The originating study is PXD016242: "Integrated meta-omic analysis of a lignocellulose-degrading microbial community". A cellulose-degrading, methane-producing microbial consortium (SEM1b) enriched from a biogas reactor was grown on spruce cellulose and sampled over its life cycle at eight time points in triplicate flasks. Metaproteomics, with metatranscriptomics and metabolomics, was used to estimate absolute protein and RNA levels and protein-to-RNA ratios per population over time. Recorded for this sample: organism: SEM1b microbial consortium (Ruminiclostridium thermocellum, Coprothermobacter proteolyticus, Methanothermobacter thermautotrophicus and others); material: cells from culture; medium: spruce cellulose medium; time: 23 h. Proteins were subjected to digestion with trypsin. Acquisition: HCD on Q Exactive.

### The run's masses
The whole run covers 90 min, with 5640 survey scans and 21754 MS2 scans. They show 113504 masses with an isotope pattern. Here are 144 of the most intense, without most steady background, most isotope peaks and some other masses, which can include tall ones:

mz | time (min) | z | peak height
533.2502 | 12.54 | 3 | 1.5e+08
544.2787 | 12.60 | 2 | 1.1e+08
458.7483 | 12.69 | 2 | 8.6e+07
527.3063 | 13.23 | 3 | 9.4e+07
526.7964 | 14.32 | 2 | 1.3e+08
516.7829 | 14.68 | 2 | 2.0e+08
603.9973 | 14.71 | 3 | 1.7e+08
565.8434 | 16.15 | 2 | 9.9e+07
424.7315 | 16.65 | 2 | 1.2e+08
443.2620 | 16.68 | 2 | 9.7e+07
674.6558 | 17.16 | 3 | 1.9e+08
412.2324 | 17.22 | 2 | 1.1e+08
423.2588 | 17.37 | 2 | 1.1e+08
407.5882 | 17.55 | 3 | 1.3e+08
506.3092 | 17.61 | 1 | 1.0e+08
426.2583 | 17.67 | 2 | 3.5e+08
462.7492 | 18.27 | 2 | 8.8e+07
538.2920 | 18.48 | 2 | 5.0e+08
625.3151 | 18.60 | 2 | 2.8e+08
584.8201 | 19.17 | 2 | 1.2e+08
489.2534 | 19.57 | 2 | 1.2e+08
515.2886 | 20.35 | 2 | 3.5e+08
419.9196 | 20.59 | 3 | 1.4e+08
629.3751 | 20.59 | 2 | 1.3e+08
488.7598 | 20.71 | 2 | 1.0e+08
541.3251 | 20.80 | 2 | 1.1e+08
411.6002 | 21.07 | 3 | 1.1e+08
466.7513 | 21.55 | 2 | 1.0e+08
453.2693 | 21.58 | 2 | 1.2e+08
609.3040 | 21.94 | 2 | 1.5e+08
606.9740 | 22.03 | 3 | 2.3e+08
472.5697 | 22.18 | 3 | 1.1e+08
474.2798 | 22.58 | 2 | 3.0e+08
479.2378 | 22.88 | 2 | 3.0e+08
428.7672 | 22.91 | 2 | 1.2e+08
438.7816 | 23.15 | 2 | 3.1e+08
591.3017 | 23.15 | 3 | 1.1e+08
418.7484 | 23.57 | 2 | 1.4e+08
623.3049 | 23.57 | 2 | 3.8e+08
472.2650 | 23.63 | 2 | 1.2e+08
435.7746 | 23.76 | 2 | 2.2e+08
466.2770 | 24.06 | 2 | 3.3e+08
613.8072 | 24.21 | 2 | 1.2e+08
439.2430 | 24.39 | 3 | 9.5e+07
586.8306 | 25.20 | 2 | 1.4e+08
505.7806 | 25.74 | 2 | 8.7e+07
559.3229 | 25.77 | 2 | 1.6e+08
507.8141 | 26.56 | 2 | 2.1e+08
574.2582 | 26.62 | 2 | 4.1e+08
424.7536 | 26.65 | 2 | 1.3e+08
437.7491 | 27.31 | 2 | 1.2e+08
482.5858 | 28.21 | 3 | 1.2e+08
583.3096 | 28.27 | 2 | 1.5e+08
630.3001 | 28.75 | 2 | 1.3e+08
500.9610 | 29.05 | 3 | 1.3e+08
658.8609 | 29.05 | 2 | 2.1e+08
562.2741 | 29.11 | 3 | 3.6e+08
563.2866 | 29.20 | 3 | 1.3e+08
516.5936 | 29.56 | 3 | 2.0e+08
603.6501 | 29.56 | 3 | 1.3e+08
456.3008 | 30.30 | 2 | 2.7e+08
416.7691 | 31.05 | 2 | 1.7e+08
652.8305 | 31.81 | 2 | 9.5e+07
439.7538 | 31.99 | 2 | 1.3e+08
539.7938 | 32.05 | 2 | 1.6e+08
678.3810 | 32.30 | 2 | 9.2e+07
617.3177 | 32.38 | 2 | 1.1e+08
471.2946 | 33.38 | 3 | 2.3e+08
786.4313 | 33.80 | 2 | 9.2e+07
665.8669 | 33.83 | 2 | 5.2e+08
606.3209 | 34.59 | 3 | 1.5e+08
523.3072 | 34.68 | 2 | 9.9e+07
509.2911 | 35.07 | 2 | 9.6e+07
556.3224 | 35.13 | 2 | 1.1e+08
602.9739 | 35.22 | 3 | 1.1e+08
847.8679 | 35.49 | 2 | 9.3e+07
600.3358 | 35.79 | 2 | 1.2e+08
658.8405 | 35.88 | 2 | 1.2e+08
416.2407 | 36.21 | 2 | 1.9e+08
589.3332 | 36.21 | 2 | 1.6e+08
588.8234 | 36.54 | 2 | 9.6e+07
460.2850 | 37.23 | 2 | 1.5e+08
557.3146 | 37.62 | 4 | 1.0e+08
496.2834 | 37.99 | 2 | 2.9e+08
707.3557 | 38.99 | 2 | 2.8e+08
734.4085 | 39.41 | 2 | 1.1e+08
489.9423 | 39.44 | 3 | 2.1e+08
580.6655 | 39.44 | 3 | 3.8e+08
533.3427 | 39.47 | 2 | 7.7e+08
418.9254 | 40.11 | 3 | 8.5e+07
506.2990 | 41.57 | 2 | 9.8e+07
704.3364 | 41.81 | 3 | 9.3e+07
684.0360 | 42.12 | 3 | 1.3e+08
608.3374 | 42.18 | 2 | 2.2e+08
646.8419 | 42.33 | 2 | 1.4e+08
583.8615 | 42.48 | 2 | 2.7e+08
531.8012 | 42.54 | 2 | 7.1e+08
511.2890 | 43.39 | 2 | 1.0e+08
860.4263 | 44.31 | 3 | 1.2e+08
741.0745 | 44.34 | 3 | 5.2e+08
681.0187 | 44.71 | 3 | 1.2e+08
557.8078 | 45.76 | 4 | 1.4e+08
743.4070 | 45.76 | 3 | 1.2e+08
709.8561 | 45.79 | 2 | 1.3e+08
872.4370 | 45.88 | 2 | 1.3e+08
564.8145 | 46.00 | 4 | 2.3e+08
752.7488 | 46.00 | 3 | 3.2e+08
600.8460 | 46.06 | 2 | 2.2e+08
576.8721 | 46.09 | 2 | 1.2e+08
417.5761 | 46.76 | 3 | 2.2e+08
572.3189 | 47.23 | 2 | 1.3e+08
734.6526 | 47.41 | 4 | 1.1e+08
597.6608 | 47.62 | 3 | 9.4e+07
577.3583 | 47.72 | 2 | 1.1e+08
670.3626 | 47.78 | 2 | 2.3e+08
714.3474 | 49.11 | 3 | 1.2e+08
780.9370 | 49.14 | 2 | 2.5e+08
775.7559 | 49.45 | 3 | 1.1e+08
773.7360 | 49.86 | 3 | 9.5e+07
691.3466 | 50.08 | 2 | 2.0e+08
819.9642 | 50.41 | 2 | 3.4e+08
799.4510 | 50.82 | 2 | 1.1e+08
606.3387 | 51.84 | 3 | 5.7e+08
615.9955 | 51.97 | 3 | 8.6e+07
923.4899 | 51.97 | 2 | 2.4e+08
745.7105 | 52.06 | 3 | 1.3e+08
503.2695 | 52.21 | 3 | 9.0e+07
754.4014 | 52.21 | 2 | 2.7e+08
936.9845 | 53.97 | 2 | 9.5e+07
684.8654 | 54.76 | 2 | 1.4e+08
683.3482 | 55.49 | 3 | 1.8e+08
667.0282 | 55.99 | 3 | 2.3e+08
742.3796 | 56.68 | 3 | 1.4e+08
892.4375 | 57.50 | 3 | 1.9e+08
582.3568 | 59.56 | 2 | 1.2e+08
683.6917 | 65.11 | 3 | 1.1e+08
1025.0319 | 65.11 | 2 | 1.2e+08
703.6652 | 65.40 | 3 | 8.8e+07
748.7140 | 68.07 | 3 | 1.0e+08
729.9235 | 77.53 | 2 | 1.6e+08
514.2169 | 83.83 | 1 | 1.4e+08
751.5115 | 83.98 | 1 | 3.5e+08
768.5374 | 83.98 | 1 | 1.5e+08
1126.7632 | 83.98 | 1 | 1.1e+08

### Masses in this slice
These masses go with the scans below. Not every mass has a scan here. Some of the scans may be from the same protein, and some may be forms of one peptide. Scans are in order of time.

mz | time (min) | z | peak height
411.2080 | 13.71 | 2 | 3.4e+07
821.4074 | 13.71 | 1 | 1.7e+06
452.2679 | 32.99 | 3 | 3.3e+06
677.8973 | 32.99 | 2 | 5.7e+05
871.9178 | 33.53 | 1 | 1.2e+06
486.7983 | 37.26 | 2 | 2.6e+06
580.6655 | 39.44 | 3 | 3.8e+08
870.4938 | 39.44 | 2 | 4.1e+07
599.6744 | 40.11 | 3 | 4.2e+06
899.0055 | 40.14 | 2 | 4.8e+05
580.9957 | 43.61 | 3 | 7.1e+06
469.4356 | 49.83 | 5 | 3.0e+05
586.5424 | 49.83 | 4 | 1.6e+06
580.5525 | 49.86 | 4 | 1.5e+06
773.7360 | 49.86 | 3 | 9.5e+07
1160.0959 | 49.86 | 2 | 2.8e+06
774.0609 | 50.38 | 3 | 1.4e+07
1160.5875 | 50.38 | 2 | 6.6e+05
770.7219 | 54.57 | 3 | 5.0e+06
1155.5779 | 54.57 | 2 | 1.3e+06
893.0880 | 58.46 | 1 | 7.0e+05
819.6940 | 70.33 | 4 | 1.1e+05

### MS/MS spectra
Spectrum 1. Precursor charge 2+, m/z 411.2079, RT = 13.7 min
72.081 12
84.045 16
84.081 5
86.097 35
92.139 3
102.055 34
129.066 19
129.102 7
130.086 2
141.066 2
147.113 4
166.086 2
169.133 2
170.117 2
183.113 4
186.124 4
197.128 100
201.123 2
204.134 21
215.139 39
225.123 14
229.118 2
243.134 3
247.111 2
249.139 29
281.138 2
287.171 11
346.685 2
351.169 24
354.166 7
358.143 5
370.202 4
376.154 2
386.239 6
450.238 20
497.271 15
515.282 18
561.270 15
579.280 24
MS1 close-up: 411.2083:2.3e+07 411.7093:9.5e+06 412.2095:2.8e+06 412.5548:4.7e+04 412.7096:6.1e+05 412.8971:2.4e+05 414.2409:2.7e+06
What each peak is:
- 147.113: y1
- 204.134: y2
- 351.169: y3
- 450.238: y4
- 579.280: y5
- 346.685: y6++
- 243.134: b2
- 129.102: y1-H2O
- 130.086: y1-NH3
- 186.124: y2-H2O
- 287.171: y3-CH4SO
- 386.239: y4-CH4SO
- 515.282: y5-CH4SO
- 561.270: y5-H2O
- 281.138: y5-H2O++
- 225.123: b2-H2O
- 354.166: b3-H2O
- 102.055: a1
- 215.139: a2
- 201.123: int(EV-CO)
- 229.118: int(EV)
- 247.111: int(VM(+15.99))
- 358.143: int(EVM(+15.99)-H2O)
- 376.154: int(EVM(+15.99))
- 72.081: imm(V)
- 84.045: imm(E-H2O)
- 84.081: imm(K-NH3)
- 86.097: imm(L/I)
Suggested sequence: EIEVM(+15.99)GK (almost certain, 99%)

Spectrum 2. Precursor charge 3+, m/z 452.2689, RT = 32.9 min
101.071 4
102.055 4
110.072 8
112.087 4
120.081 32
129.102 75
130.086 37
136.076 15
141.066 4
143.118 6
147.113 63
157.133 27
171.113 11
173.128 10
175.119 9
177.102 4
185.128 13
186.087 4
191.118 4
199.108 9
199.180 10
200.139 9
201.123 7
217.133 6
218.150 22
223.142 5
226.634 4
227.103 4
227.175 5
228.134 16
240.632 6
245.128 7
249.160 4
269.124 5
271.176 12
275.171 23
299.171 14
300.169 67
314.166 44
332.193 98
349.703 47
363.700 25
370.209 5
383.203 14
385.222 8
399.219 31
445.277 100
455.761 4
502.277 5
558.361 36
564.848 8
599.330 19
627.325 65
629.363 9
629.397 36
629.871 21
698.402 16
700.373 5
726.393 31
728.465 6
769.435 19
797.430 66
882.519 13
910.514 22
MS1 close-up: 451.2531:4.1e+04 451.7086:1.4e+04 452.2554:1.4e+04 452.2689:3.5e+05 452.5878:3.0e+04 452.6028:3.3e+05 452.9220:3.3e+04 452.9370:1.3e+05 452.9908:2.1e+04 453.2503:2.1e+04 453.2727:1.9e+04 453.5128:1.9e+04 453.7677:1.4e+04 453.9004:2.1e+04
What each peak is:
- 147.113: y1
- 218.150: y2
- 275.171: y3
- 332.193: y4
- 445.277: y5
- 223.142: y5++
- 558.361: y6
- 629.397: y7
- 728.465: y8
- 564.848: y11++
- 629.363: y12++
- 227.103: b2
- 383.203: b3
- 240.632: b4++
- 627.325: b5
- 314.166: b5++
- 726.393: b6
- 363.700: b6++
- 797.430: b7
- 399.219: b7++
- 910.514: b8
- 455.761: b8++
- 129.102: y1-H2O
- 130.086: y1-NH3
- 200.139: y2-H2O
- 201.123: y2-NH3
- 199.108: a2
- 599.330: a5
- 698.402: a6
- 769.435: a7
- 882.519: a8
- 143.118: int(VA-CO)
- 157.133: int(AI-CO)
- 171.113: int(VA)
- 185.128: int(AI)
- 186.087: int(GGA)
- 199.180: int(IL-CO)
- 217.133: int(PF-CO)
- 227.175: int(IL)
- 228.134: int(LGG)
- 245.128: int(PF)
- 299.171: int(LGGA)
- 102.055: imm(E)
- 112.087: imm(R-NH3)
- 120.081: imm(F)
Suggested sequence: PERPFVAILGGAK (almost certain, 99%)

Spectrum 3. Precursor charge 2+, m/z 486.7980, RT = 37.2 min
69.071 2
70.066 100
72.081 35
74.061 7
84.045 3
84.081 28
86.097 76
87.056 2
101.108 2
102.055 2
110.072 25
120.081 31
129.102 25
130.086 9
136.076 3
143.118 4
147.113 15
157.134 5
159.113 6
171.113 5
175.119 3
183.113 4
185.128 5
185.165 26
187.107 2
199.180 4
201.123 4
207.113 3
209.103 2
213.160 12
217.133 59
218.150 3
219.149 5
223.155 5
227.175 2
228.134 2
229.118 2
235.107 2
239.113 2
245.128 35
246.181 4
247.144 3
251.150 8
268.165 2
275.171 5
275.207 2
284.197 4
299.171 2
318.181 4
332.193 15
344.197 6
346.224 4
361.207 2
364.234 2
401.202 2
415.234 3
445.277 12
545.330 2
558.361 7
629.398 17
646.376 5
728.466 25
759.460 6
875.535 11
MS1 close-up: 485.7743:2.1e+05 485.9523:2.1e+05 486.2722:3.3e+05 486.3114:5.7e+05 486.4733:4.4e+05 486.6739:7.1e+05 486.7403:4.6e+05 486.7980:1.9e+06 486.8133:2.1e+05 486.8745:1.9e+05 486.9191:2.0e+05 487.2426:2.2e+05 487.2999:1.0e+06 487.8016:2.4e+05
Compared with scan 2, this peptide measures about 382.20 Da lighter. The peaks in common include that scan's y1, y2, y3, y4, y5, y6, y7 and y8. Shifted by that mass: that scan's b5 to 245.128 (b2 here), b6 to 344.197 (b3 here), b7 to 415.234 (b4 here).
What each peak is:
- 147.113: y1
- 218.150: y2
- 275.171: y3
- 332.193: y4
- 445.277: y5
- 558.361: y6
- 629.398: y7
- 728.466: y8
- 875.535: y9
- 245.128: b2
- 344.197: b3
- 415.234: b4
- 129.102: y1-H2O
- 130.086: y1-NH3
- 201.123: y2-NH3
- 217.133: a2
- 143.118: int(VA-CO)
- 157.134: int(AI-CO)
- 171.113: int(VA)
- 185.128: int(AI)
- 199.180: int(IL-CO)
- 219.149: int(FV-CO)
- 227.175: int(IL)
- 228.134: int(LGG)
- 247.144: int(FV)
- 284.197: int(VAI)
- 299.171: int(LGGA)
- 318.181: int(FVA)
- 70.066: imm(P)
- 72.081: imm(V)
- 84.081: imm(K-NH3)
- 86.097: imm(L/I)
- 101.108: imm(K)
- 120.081: imm(F)
Suggested sequence: PFVAILGGAK (almost certain, 99%)

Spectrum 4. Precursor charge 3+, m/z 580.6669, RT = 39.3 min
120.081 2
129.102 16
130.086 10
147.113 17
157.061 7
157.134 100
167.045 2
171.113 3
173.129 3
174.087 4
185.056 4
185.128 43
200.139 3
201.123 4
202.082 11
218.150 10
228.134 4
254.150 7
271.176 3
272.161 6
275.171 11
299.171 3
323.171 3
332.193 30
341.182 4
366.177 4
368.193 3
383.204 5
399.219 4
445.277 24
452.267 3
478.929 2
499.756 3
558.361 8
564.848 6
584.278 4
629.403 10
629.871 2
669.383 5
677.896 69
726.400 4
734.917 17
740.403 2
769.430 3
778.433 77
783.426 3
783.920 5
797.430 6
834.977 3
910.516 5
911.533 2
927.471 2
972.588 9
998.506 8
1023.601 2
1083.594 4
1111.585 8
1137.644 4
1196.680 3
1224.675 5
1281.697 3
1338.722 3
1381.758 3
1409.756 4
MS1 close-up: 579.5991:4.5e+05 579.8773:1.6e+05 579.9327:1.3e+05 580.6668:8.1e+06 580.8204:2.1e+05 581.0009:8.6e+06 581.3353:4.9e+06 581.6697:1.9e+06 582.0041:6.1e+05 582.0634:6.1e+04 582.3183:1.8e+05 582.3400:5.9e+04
Relative to scan 2, the neutral mass is about 385.19 Da heavier. The peaks in common include scan 2's y1, y2, y3, y4, y5, y6, y7 and y11++. Shifted by that mass: scan 2's b6 to 1111.585 (b10 here).
What each peak is:
- 147.113: y1
- 218.150: y2
- 275.171: y3
- 332.193: y4
- 445.277: y5
- 558.361: y6
- 629.403: y7
- 972.588: y10
- 564.848: y11++
- 677.896: y13++
- 734.917: y14++
- 778.433: y15++
- 834.977: y16++
- 185.128: b2
- 272.161: b3
- 1111.585: b10
- 129.102: y1-H2O
- 130.086: y1-NH3
- 200.139: y2-H2O
- 201.123: y2-NH3
- 669.383: y13-NH3++
- 726.400: y14-NH3++
- 769.430: y15-H2O++
- 254.150: b3-H2O
- 368.193: b4-H2O
- 157.134: a2
- 1083.594: a10
- 171.113: int(VA)
- 174.087: int(SN-CO)
- 202.082: int(SN)
- 228.134: int(LGG)
- 299.171: int(LGGA)
- 383.204: int(PER)
- 120.081: imm(F)
Suggested sequence: ALSNPERPFVAILGGAK (almost certain, 99%)

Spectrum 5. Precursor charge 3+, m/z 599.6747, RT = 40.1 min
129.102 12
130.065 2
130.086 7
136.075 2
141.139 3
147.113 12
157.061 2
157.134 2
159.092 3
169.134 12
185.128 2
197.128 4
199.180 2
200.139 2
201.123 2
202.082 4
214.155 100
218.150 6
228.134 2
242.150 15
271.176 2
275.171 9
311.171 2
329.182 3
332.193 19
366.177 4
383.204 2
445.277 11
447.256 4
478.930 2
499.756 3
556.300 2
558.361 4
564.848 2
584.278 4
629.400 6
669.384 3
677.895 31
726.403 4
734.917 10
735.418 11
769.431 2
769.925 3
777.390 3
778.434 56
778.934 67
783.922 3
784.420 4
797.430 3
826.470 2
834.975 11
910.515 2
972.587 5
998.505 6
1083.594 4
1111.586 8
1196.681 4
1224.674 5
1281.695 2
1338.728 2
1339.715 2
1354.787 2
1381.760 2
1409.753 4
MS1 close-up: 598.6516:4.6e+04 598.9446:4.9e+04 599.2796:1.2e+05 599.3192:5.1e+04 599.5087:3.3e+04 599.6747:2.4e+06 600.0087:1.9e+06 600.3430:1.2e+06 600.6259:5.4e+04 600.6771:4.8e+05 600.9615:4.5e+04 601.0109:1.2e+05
Against scan 4, this peptide measures about 57.02 Da heavier. Recurring here: that scan's y6, y7, y10, y11++, y13++, y14++, y15++ and y16++. Moved by the same mass: that scan's b2 to 242.150, b3 to 329.182.
What each peak is:
- 147.113: y1
- 218.150: y2
- 275.171: y3
- 332.193: y4
- 445.277: y5
- 558.361: y6
- 629.400: y7
- 972.587: y10
- 564.848: y11++
- 1354.787: y13
- 677.895: y13++
- 734.917: y14++
- 778.434: y15++
- 834.975: y16++
- 242.150: b2
- 329.182: b3
- 129.102: y1-H2O
- 130.086: y1-NH3
- 200.139: y2-H2O
- 201.123: y2-NH3
- 669.384: y13-NH3++
- 726.403: y14-NH3++
- 769.431: y15-H2O++
- 769.925: y15-NH3++
- 826.470: y16-NH3++
- 311.171: b3-H2O
- 214.155: a2
- 157.134: int(AI-CO)
- 185.128: int(AI)
- 202.082: int(SN)
- 228.134: int(LGG)
- 383.204: int(PER)
- 735.418: y14++ M+1
- 778.934: y15++ M+1
Suggested sequence: (+57.02)-ALSNPERPFVAILGGAK (highly likely, 85%)

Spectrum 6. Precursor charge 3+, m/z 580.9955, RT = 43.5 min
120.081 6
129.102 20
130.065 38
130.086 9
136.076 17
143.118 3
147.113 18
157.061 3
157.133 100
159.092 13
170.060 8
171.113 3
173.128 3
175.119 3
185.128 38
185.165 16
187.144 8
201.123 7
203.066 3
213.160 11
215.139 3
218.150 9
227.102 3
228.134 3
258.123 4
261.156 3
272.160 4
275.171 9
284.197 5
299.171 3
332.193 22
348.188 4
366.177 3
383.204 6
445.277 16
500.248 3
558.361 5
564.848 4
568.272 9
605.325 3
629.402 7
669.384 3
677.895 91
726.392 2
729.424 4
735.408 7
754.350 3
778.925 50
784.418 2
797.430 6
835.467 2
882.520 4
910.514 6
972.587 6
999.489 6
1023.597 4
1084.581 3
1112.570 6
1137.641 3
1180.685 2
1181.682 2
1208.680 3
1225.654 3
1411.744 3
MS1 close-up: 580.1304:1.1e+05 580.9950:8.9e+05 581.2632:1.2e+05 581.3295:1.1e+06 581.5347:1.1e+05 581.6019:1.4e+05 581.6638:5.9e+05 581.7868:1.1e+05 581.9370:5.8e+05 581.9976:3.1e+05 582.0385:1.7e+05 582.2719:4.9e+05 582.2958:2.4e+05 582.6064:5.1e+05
Relative to scan 4, this peptide measures about 0.99 Da heavier. Recurring here: that scan's y3, y4, y5, y6, y7, y10, y11++ and y13++. Shifted by that mass, divided by the ion's charge: that scan's b10 to 1112.570, y14++ to 735.408, y15++ to 778.925, y16++ to 835.467.
What each peak is:
- 147.113: y1
- 218.150: y2
- 275.171: y3
- 332.193: y4
- 445.277: y5
- 558.361: y6
- 629.402: y7
- 972.587: y10
- 564.848: y11++
- 677.895: y13++
- 735.408: y14++
- 778.925: y15++
- 835.467: y16++
- 185.128: b2
- 272.160: b3
- 1112.570: b10
- 129.102: y1-H2O
- 130.086: y1-NH3
- 201.123: y2-NH3
- 669.384: y13-NH3++
- 157.133: a2
- 1084.581: a10
- 143.118: int(VA-CO)
- 171.113: int(VA)
- 203.066: int(SN(+0.98))
- 227.102: int(PE)
- 228.134: int(LGG)
- 284.197: int(VAI)
- 299.171: int(LGGA)
- 383.204: int(PER)
- 726.392: int(PERPFV)
- 120.081: imm(F)
Suggested sequence: ALSN(+0.98)PERPFVAILGGAK (almost certain, 99%)

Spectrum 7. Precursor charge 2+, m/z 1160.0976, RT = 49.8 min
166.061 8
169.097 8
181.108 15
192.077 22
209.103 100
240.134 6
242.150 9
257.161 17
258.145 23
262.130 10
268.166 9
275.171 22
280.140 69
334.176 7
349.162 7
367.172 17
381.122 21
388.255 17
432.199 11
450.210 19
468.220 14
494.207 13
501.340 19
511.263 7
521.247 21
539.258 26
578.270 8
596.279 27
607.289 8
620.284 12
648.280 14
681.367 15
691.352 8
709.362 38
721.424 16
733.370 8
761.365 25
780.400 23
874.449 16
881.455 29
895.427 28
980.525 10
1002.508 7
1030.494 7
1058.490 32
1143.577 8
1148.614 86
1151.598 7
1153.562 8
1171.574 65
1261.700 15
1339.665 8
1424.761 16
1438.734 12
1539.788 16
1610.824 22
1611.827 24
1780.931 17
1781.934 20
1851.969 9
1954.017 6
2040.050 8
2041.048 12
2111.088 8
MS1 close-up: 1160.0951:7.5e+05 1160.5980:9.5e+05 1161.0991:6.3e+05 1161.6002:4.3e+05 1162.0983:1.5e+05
What each peak is:
- 275.171: y2
- 388.255: y3
- 501.340: y4
- 721.424: y6
- 881.455: y7
- 980.525: y8
- 1148.614: y10
- 1261.700: y11
- 1424.761: y12
- 1539.788: y13
- 1610.824: y14
- 1780.931: y16
- 1851.969: y17
- 2040.050: y19
- 2111.088: y20
- 209.103: b2
- 280.140: b3
- 367.172: b4
- 468.220: b5
- 539.258: b6
- 596.279: b7
- 709.362: b8
- 780.400: b9
- 895.427: b10
- 1058.490: b11
- 1171.574: b12
- 1339.665: b14
- 1438.734: b15
- 257.161: y2-H2O
- 258.145: y2-NH3
- 262.130: b3-H2O
- 349.162: b4-H2O
- 450.210: b5-H2O
- 521.247: b6-H2O
- 578.270: b7-H2O
- 691.352: b8-H2O
- 1153.562: b12-H2O
- 181.108: a2
- 511.263: a6
- 681.367: a8
- 1030.494: a11
- 1143.577: a12
- 169.097: int(PA)
- 242.150: int(IQ)
- 268.166: int(PAV)
- 334.176: int(GYL)
- 381.122: int(C(+57.02)GY)
- 494.207: int(C(+57.02)GYL)
- 648.280: int(PAVC(+57.02)GY)
- 1611.827: y14 M+1
- 1781.934: y16 M+1
- 2041.048: y19 M+1
Suggested sequence: AHASTAGLADYLPAVC(+57.02)GYLIQK (almost certain, 99%)

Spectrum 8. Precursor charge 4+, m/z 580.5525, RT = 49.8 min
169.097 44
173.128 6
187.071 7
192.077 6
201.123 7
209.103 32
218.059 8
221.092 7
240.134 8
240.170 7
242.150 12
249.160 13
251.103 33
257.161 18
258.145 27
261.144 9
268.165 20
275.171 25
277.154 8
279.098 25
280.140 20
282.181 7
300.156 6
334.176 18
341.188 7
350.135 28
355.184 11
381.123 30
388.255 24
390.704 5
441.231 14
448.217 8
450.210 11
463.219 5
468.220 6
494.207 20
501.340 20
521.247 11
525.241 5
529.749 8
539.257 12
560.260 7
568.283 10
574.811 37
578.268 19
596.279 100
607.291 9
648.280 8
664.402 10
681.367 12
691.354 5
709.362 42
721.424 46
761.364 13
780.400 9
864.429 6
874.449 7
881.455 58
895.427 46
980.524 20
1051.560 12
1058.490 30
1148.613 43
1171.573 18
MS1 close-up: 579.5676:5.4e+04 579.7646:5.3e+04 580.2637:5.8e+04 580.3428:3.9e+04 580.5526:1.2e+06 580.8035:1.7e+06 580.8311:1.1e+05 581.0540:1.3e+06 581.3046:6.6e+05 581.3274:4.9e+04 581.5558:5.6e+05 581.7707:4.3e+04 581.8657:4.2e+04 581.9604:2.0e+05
Same neutral mass as scan 7, at another charge and at about the same time. Recurring here: that scan's b12, y2, y3, y4, y6, y7, y8 and y10.
What each peak is:
- 275.171: y2
- 388.255: y3
- 501.340: y4
- 664.402: y5
- 721.424: y6
- 881.455: y7
- 441.231: y7++
- 980.524: y8
- 1051.560: y9
- 1148.613: y10
- 574.811: y10++
- 209.103: b2
- 280.140: b3
- 468.220: b5
- 539.257: b6
- 596.279: b7
- 709.362: b8
- 355.184: b8++
- 780.400: b9
- 390.704: b9++
- 895.427: b10
- 448.217: b10++
- 1058.490: b11
- 529.749: b11++
- 1171.573: b12
- 257.161: y2-H2O
- 258.145: y2-NH3
- 864.429: y7-NH3
- 450.210: b5-H2O
- 521.247: b6-H2O
- 578.268: b7-H2O
- 691.354: b8-H2O
- 568.283: a7
- 681.367: a8
- 169.097: int(PA)
- 187.071: int(AD)
- 218.059: int(C(+57.02)G)
- 221.092: int(GY)
- 242.150: int(IQ)
- 249.160: int(YL-CO)
- 251.103: int(DY-CO)
- 268.165: int(PAV)
- 277.154: int(YL)
- 279.098: int(DY)
- 282.181: int(LPA)
- 300.156: int(LAD)
- 334.176: int(GYL)
- 350.135: int(ADY)
- 381.123: int(C(+57.02)GY)
- 463.219: int(LADY)
- 494.207: int(C(+57.02)GYL)
- 648.280: int(PAVC(+57.02)GY)
Suggested sequence: AHASTAGLADYLPAVC(+57.02)GYLIQK (almost certain, 99%)

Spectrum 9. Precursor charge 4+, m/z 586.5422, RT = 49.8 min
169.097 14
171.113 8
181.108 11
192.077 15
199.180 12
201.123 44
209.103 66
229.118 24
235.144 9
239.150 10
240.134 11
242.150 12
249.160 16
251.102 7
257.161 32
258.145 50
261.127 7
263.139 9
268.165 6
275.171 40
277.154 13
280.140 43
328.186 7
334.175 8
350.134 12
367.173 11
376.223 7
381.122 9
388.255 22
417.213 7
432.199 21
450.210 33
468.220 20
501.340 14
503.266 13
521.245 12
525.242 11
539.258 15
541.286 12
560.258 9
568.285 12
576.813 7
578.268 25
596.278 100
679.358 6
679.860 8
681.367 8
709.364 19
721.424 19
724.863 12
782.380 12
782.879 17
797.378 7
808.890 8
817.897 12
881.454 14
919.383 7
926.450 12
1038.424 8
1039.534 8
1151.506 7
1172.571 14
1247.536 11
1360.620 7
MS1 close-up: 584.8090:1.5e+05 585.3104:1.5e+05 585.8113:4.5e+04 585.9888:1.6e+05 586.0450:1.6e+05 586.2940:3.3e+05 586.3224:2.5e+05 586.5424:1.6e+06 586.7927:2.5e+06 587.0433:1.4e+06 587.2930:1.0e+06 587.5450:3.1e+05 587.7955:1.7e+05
Against scan 8, this peptide measures about 23.96 Da heavier. Shared peaks include that scan's b6, b7, b8, y2, y3, y4, y6 and y7. Shifted by that mass: that scan's b10 to 919.383.
What each peak is:
- 275.171: y2
- 388.255: y3
- 501.340: y4
- 721.424: y6
- 881.454: y7
- 782.380: y13++
- 817.897: y14++
- 209.103: b2
- 280.140: b3
- 367.173: b4
- 468.220: b5
- 539.258: b6
- 596.278: b7
- 709.364: b8
- 919.383: b10
- 257.161: y2-H2O
- 258.145: y2-NH3
- 808.890: y14-H2O++
- 450.210: b5-H2O
- 521.245: b6-H2O
- 261.127: b6-H2O++
- 578.268: b7-H2O
- 181.108: a2
- 568.285: a7
- 681.367: a8
- 169.097: int(PA)
- 171.113: int(GL)
- 242.150: int(IQ)
- 249.160: int(YL-CO)
- 268.165: int(PAV)
- 277.154: int(YL)
- 334.175: int(GYL)
- 381.122: int(C(+57.02)GY)
- 782.879: y13++ M+1
Suggested sequence: AHASTAGLADYLPAVC(+57.02)GYLIQK + an aluminium ion in place of three protons (+23.958 Da) (site open) (highly likely, 90%)

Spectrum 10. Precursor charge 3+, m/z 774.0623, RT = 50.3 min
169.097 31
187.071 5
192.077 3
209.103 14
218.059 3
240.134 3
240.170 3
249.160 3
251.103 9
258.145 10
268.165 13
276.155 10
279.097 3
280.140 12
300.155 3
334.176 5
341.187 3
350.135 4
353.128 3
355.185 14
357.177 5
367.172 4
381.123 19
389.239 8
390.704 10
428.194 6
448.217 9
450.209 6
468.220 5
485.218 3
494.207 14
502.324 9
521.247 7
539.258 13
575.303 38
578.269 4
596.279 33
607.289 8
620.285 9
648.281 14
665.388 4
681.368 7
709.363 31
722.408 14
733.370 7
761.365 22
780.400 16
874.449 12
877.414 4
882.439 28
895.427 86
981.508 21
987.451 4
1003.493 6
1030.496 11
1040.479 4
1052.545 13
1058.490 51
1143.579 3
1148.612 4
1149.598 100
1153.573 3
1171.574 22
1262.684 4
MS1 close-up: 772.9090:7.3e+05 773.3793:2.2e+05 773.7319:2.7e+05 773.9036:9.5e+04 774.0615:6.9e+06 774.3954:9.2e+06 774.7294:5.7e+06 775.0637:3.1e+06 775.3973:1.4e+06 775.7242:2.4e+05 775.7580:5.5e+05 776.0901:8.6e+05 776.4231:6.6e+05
Relative to scan 8, the neutral mass is about 0.98 Da heavier. The peaks in common include scan 8's b8, b8++, b9, b9++, b10, b10++, b11 and b12. Moved by the same mass: scan 8's y2 to 276.155, y3 to 389.239, y4 to 502.324, y5 to 665.388, y6 to 722.408.
What each peak is:
- 276.155: y2
- 389.239: y3
- 502.324: y4
- 665.388: y5
- 722.408: y6
- 882.439: y7
- 981.508: y8
- 1052.545: y9
- 1149.598: y10
- 575.303: y10++
- 1262.684: y11
- 209.103: b2
- 280.140: b3
- 367.172: b4
- 468.220: b5
- 539.258: b6
- 596.279: b7
- 709.363: b8
- 355.185: b8++
- 780.400: b9
- 390.704: b9++
- 895.427: b10
- 448.217: b10++
- 1058.490: b11
- 1171.574: b12
- 258.145: y2-H2O
- 450.209: b5-H2O
- 521.247: b6-H2O
- 578.269: b7-H2O
- 877.414: b10-H2O
- 1040.479: b11-H2O
- 1153.573: b12-H2O
- 681.368: a8
- 1030.496: a11
- 1143.579: a12
- 169.097: int(PA)
- 187.071: int(AD)
- 218.059: int(C(+57.02)G)
- 251.103: int(DY-CO)
- 268.165: int(PAV)
- 279.097: int(DY)
- 300.155: int(LAD)
- 334.176: int(GYL)
- 350.135: int(ADY)
- 357.177: int(GLAD)
- 381.123: int(C(+57.02)GY)
- 428.194: int(PAVC(+57.02))
- 485.218: int(PAVC(+57.02)G)
- 494.207: int(C(+57.02)GYL)
- 648.281: int(PAVC(+57.02)GY)
Suggested sequence: AHASTAGLADYLPAVC(+57.02)GYLIQ(+0.98)K (almost certain, 99%)

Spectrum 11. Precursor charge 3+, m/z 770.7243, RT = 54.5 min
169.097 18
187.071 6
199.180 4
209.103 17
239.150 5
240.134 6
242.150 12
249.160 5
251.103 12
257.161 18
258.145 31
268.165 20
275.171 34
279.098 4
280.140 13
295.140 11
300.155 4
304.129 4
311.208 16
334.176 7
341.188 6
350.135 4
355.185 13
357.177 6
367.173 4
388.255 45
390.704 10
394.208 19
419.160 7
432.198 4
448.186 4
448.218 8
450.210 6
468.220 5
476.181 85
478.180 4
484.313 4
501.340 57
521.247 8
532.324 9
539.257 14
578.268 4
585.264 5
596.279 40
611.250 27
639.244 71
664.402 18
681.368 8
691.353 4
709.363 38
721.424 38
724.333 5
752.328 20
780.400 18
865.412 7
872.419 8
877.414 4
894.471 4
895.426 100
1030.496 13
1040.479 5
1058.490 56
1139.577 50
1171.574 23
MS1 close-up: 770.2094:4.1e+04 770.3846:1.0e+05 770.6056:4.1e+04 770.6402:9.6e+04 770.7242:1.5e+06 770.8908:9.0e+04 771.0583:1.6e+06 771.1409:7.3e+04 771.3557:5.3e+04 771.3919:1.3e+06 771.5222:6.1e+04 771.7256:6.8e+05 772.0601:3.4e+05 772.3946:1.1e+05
Compared with scan 7, the neutral mass is about 9.03 Da lighter. The peaks in common include that scan's b9, b10, b11, b12, y2, y3, y4 and y6. Moved by the same mass: that scan's y7 to 872.419, y10 to 1139.577.
What each peak is:
- 275.171: y2
- 388.255: y3
- 501.340: y4
- 664.402: y5
- 721.424: y6
- 872.419: y7
- 1139.577: y10
- 209.103: b2
- 280.140: b3
- 367.173: b4
- 468.220: b5
- 539.257: b6
- 596.279: b7
- 709.363: b8
- 355.185: b8++
- 780.400: b9
- 390.704: b9++
- 895.426: b10
- 448.218: b10++
- 1058.490: b11
- 1171.574: b12
- 257.161: y2-H2O
- 258.145: y2-NH3
- 484.313: y4-NH3
- 450.210: b5-H2O
- 521.247: b6-H2O
- 578.268: b7-H2O
- 691.353: b8-H2O
- 877.414: b10-H2O
- 1040.479: b11-H2O
- 681.368: a8
- 1030.496: a11
- 169.097: int(PA)
- 187.071: int(AD)
- 242.150: int(IQ)
- 251.103: int(DY-CO)
- 268.165: int(PAV)
- 279.098: int(DY)
- 300.155: int(LAD)
- 334.176: int(GYL)
- 350.135: int(ADY)
- 357.177: int(GLAD)
- 419.160: int(PAVC(+47.98))
- 476.181: int(PAVC(+47.98)G)
- 639.244: int(PAVC(+47.98)GY)
Suggested sequence: AHASTAGLADYLPAVC(+47.98)GYLIQK (highly likely, 90%)

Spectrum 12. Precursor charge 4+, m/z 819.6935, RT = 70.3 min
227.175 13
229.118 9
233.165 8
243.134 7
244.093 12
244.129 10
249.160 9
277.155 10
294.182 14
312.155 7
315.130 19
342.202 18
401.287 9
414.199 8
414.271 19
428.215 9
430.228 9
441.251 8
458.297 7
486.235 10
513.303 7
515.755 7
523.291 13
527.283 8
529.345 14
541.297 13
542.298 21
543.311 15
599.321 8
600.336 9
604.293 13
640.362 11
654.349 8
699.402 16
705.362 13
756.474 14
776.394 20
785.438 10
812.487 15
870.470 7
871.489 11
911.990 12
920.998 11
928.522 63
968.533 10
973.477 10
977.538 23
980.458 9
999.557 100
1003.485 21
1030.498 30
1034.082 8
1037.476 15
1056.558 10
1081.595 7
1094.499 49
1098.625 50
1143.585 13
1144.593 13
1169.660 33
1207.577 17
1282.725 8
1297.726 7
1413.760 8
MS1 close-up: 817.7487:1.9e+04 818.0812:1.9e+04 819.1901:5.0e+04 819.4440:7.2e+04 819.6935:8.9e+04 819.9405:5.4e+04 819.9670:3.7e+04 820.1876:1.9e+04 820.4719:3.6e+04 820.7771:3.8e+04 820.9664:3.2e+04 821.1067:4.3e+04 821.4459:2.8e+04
What each peak is:
- 294.182: y2
- 441.251: y3
- 542.298: y4
- 705.362: y5
- 776.394: y6
- 980.458: y8
- 1037.476: y9
- 1094.499: y10
- 1207.577: y11
- 604.293: y11++
- 430.228: b4
- 543.311: b5
- 600.336: b6
- 699.402: b7
- 812.487: b8
- 1056.558: b10
- 1282.725: b12
- 870.470: b16++
- 920.998: b17++
- 977.538: b18++
- 1034.082: b19++
- 277.155: y2-NH3
- 973.477: y9-CH4SO
- 1030.498: y10-CH4SO
- 1143.585: y11-CH4SO
- 1413.760: y26-H2O++
- 911.990: b17-H2O++
- 968.533: b18-H2O++
- 342.202: int(VIE)
- 1144.593: y11-CH4SO M+1
Suggested sequence: VSDKIGVIEN(+0.98)LIDKVDTLIIGGGM(+15.99)AYTFFK selected as M+2 (highly likely, 90%)

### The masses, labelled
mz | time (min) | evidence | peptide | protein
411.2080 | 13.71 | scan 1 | EIEVM(+15.99)GK | pgk
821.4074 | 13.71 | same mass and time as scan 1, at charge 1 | EIEVM(+15.99)GK | pgk
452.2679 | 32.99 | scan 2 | PERPFVAILGGAK | pgk
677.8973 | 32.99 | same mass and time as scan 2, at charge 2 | PERPFVAILGGAK | pgk
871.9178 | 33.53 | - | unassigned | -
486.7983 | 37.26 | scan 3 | PFVAILGGAK | pgk
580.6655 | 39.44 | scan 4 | ALSNPERPFVAILGGAK | pgk
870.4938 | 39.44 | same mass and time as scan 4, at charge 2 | ALSNPERPFVAILGGAK | pgk
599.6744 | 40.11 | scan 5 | (+57.02)-ALSNPERPFVAILGGAK | pgk
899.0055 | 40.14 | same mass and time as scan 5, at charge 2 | (+57.02)-ALSNPERPFVAILGGAK | pgk
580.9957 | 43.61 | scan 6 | ALSN(+0.98)PERPFVAILGGAK | pgk
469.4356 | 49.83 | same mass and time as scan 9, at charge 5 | AHASTAGLADYLPAVC(+57.02)GYLIQK plus an aluminium ion in place of three protons (+23.958 Da), site not determined | pgk
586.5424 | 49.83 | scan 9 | AHASTAGLADYLPAVC(+57.02)GYLIQK + an aluminium ion in place of three protons (+23.958 Da) (site open) | pgk
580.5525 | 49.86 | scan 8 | AHASTAGLADYLPAVC(+57.02)GYLIQK | pgk
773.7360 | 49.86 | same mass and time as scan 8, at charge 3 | AHASTAGLADYLPAVC(+57.02)GYLIQK | pgk
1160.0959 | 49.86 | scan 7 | AHASTAGLADYLPAVC(+57.02)GYLIQK | pgk
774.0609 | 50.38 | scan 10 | AHASTAGLADYLPAVC(+57.02)GYLIQ(+0.98)K | pgk
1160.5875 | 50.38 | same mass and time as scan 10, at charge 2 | AHASTAGLADYLPAVC(+57.02)GYLIQ(+0.98)K | pgk
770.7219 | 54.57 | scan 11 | AHASTAGLADYLPAVC(+47.98)GYLIQK | pgk
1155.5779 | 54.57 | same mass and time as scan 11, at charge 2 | AHASTAGLADYLPAVC(+47.98)GYLIQK | pgk
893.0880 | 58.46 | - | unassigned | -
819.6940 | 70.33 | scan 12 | VSDKIGVIEN(+0.98)LIDKVDTLIIGGGM(+15.99)AYTFFK selected as M+2 | pgk

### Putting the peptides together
- Scans 1, 2, 3, 4, 5, 6, 7, 8, 9, 10, 11 and 12: 6 peptides of Phosphoglycerate kinase (pgk, A3DBQ0, Acetivibrio thermocellus). These scans cover residues 156-231 of its 397 residues.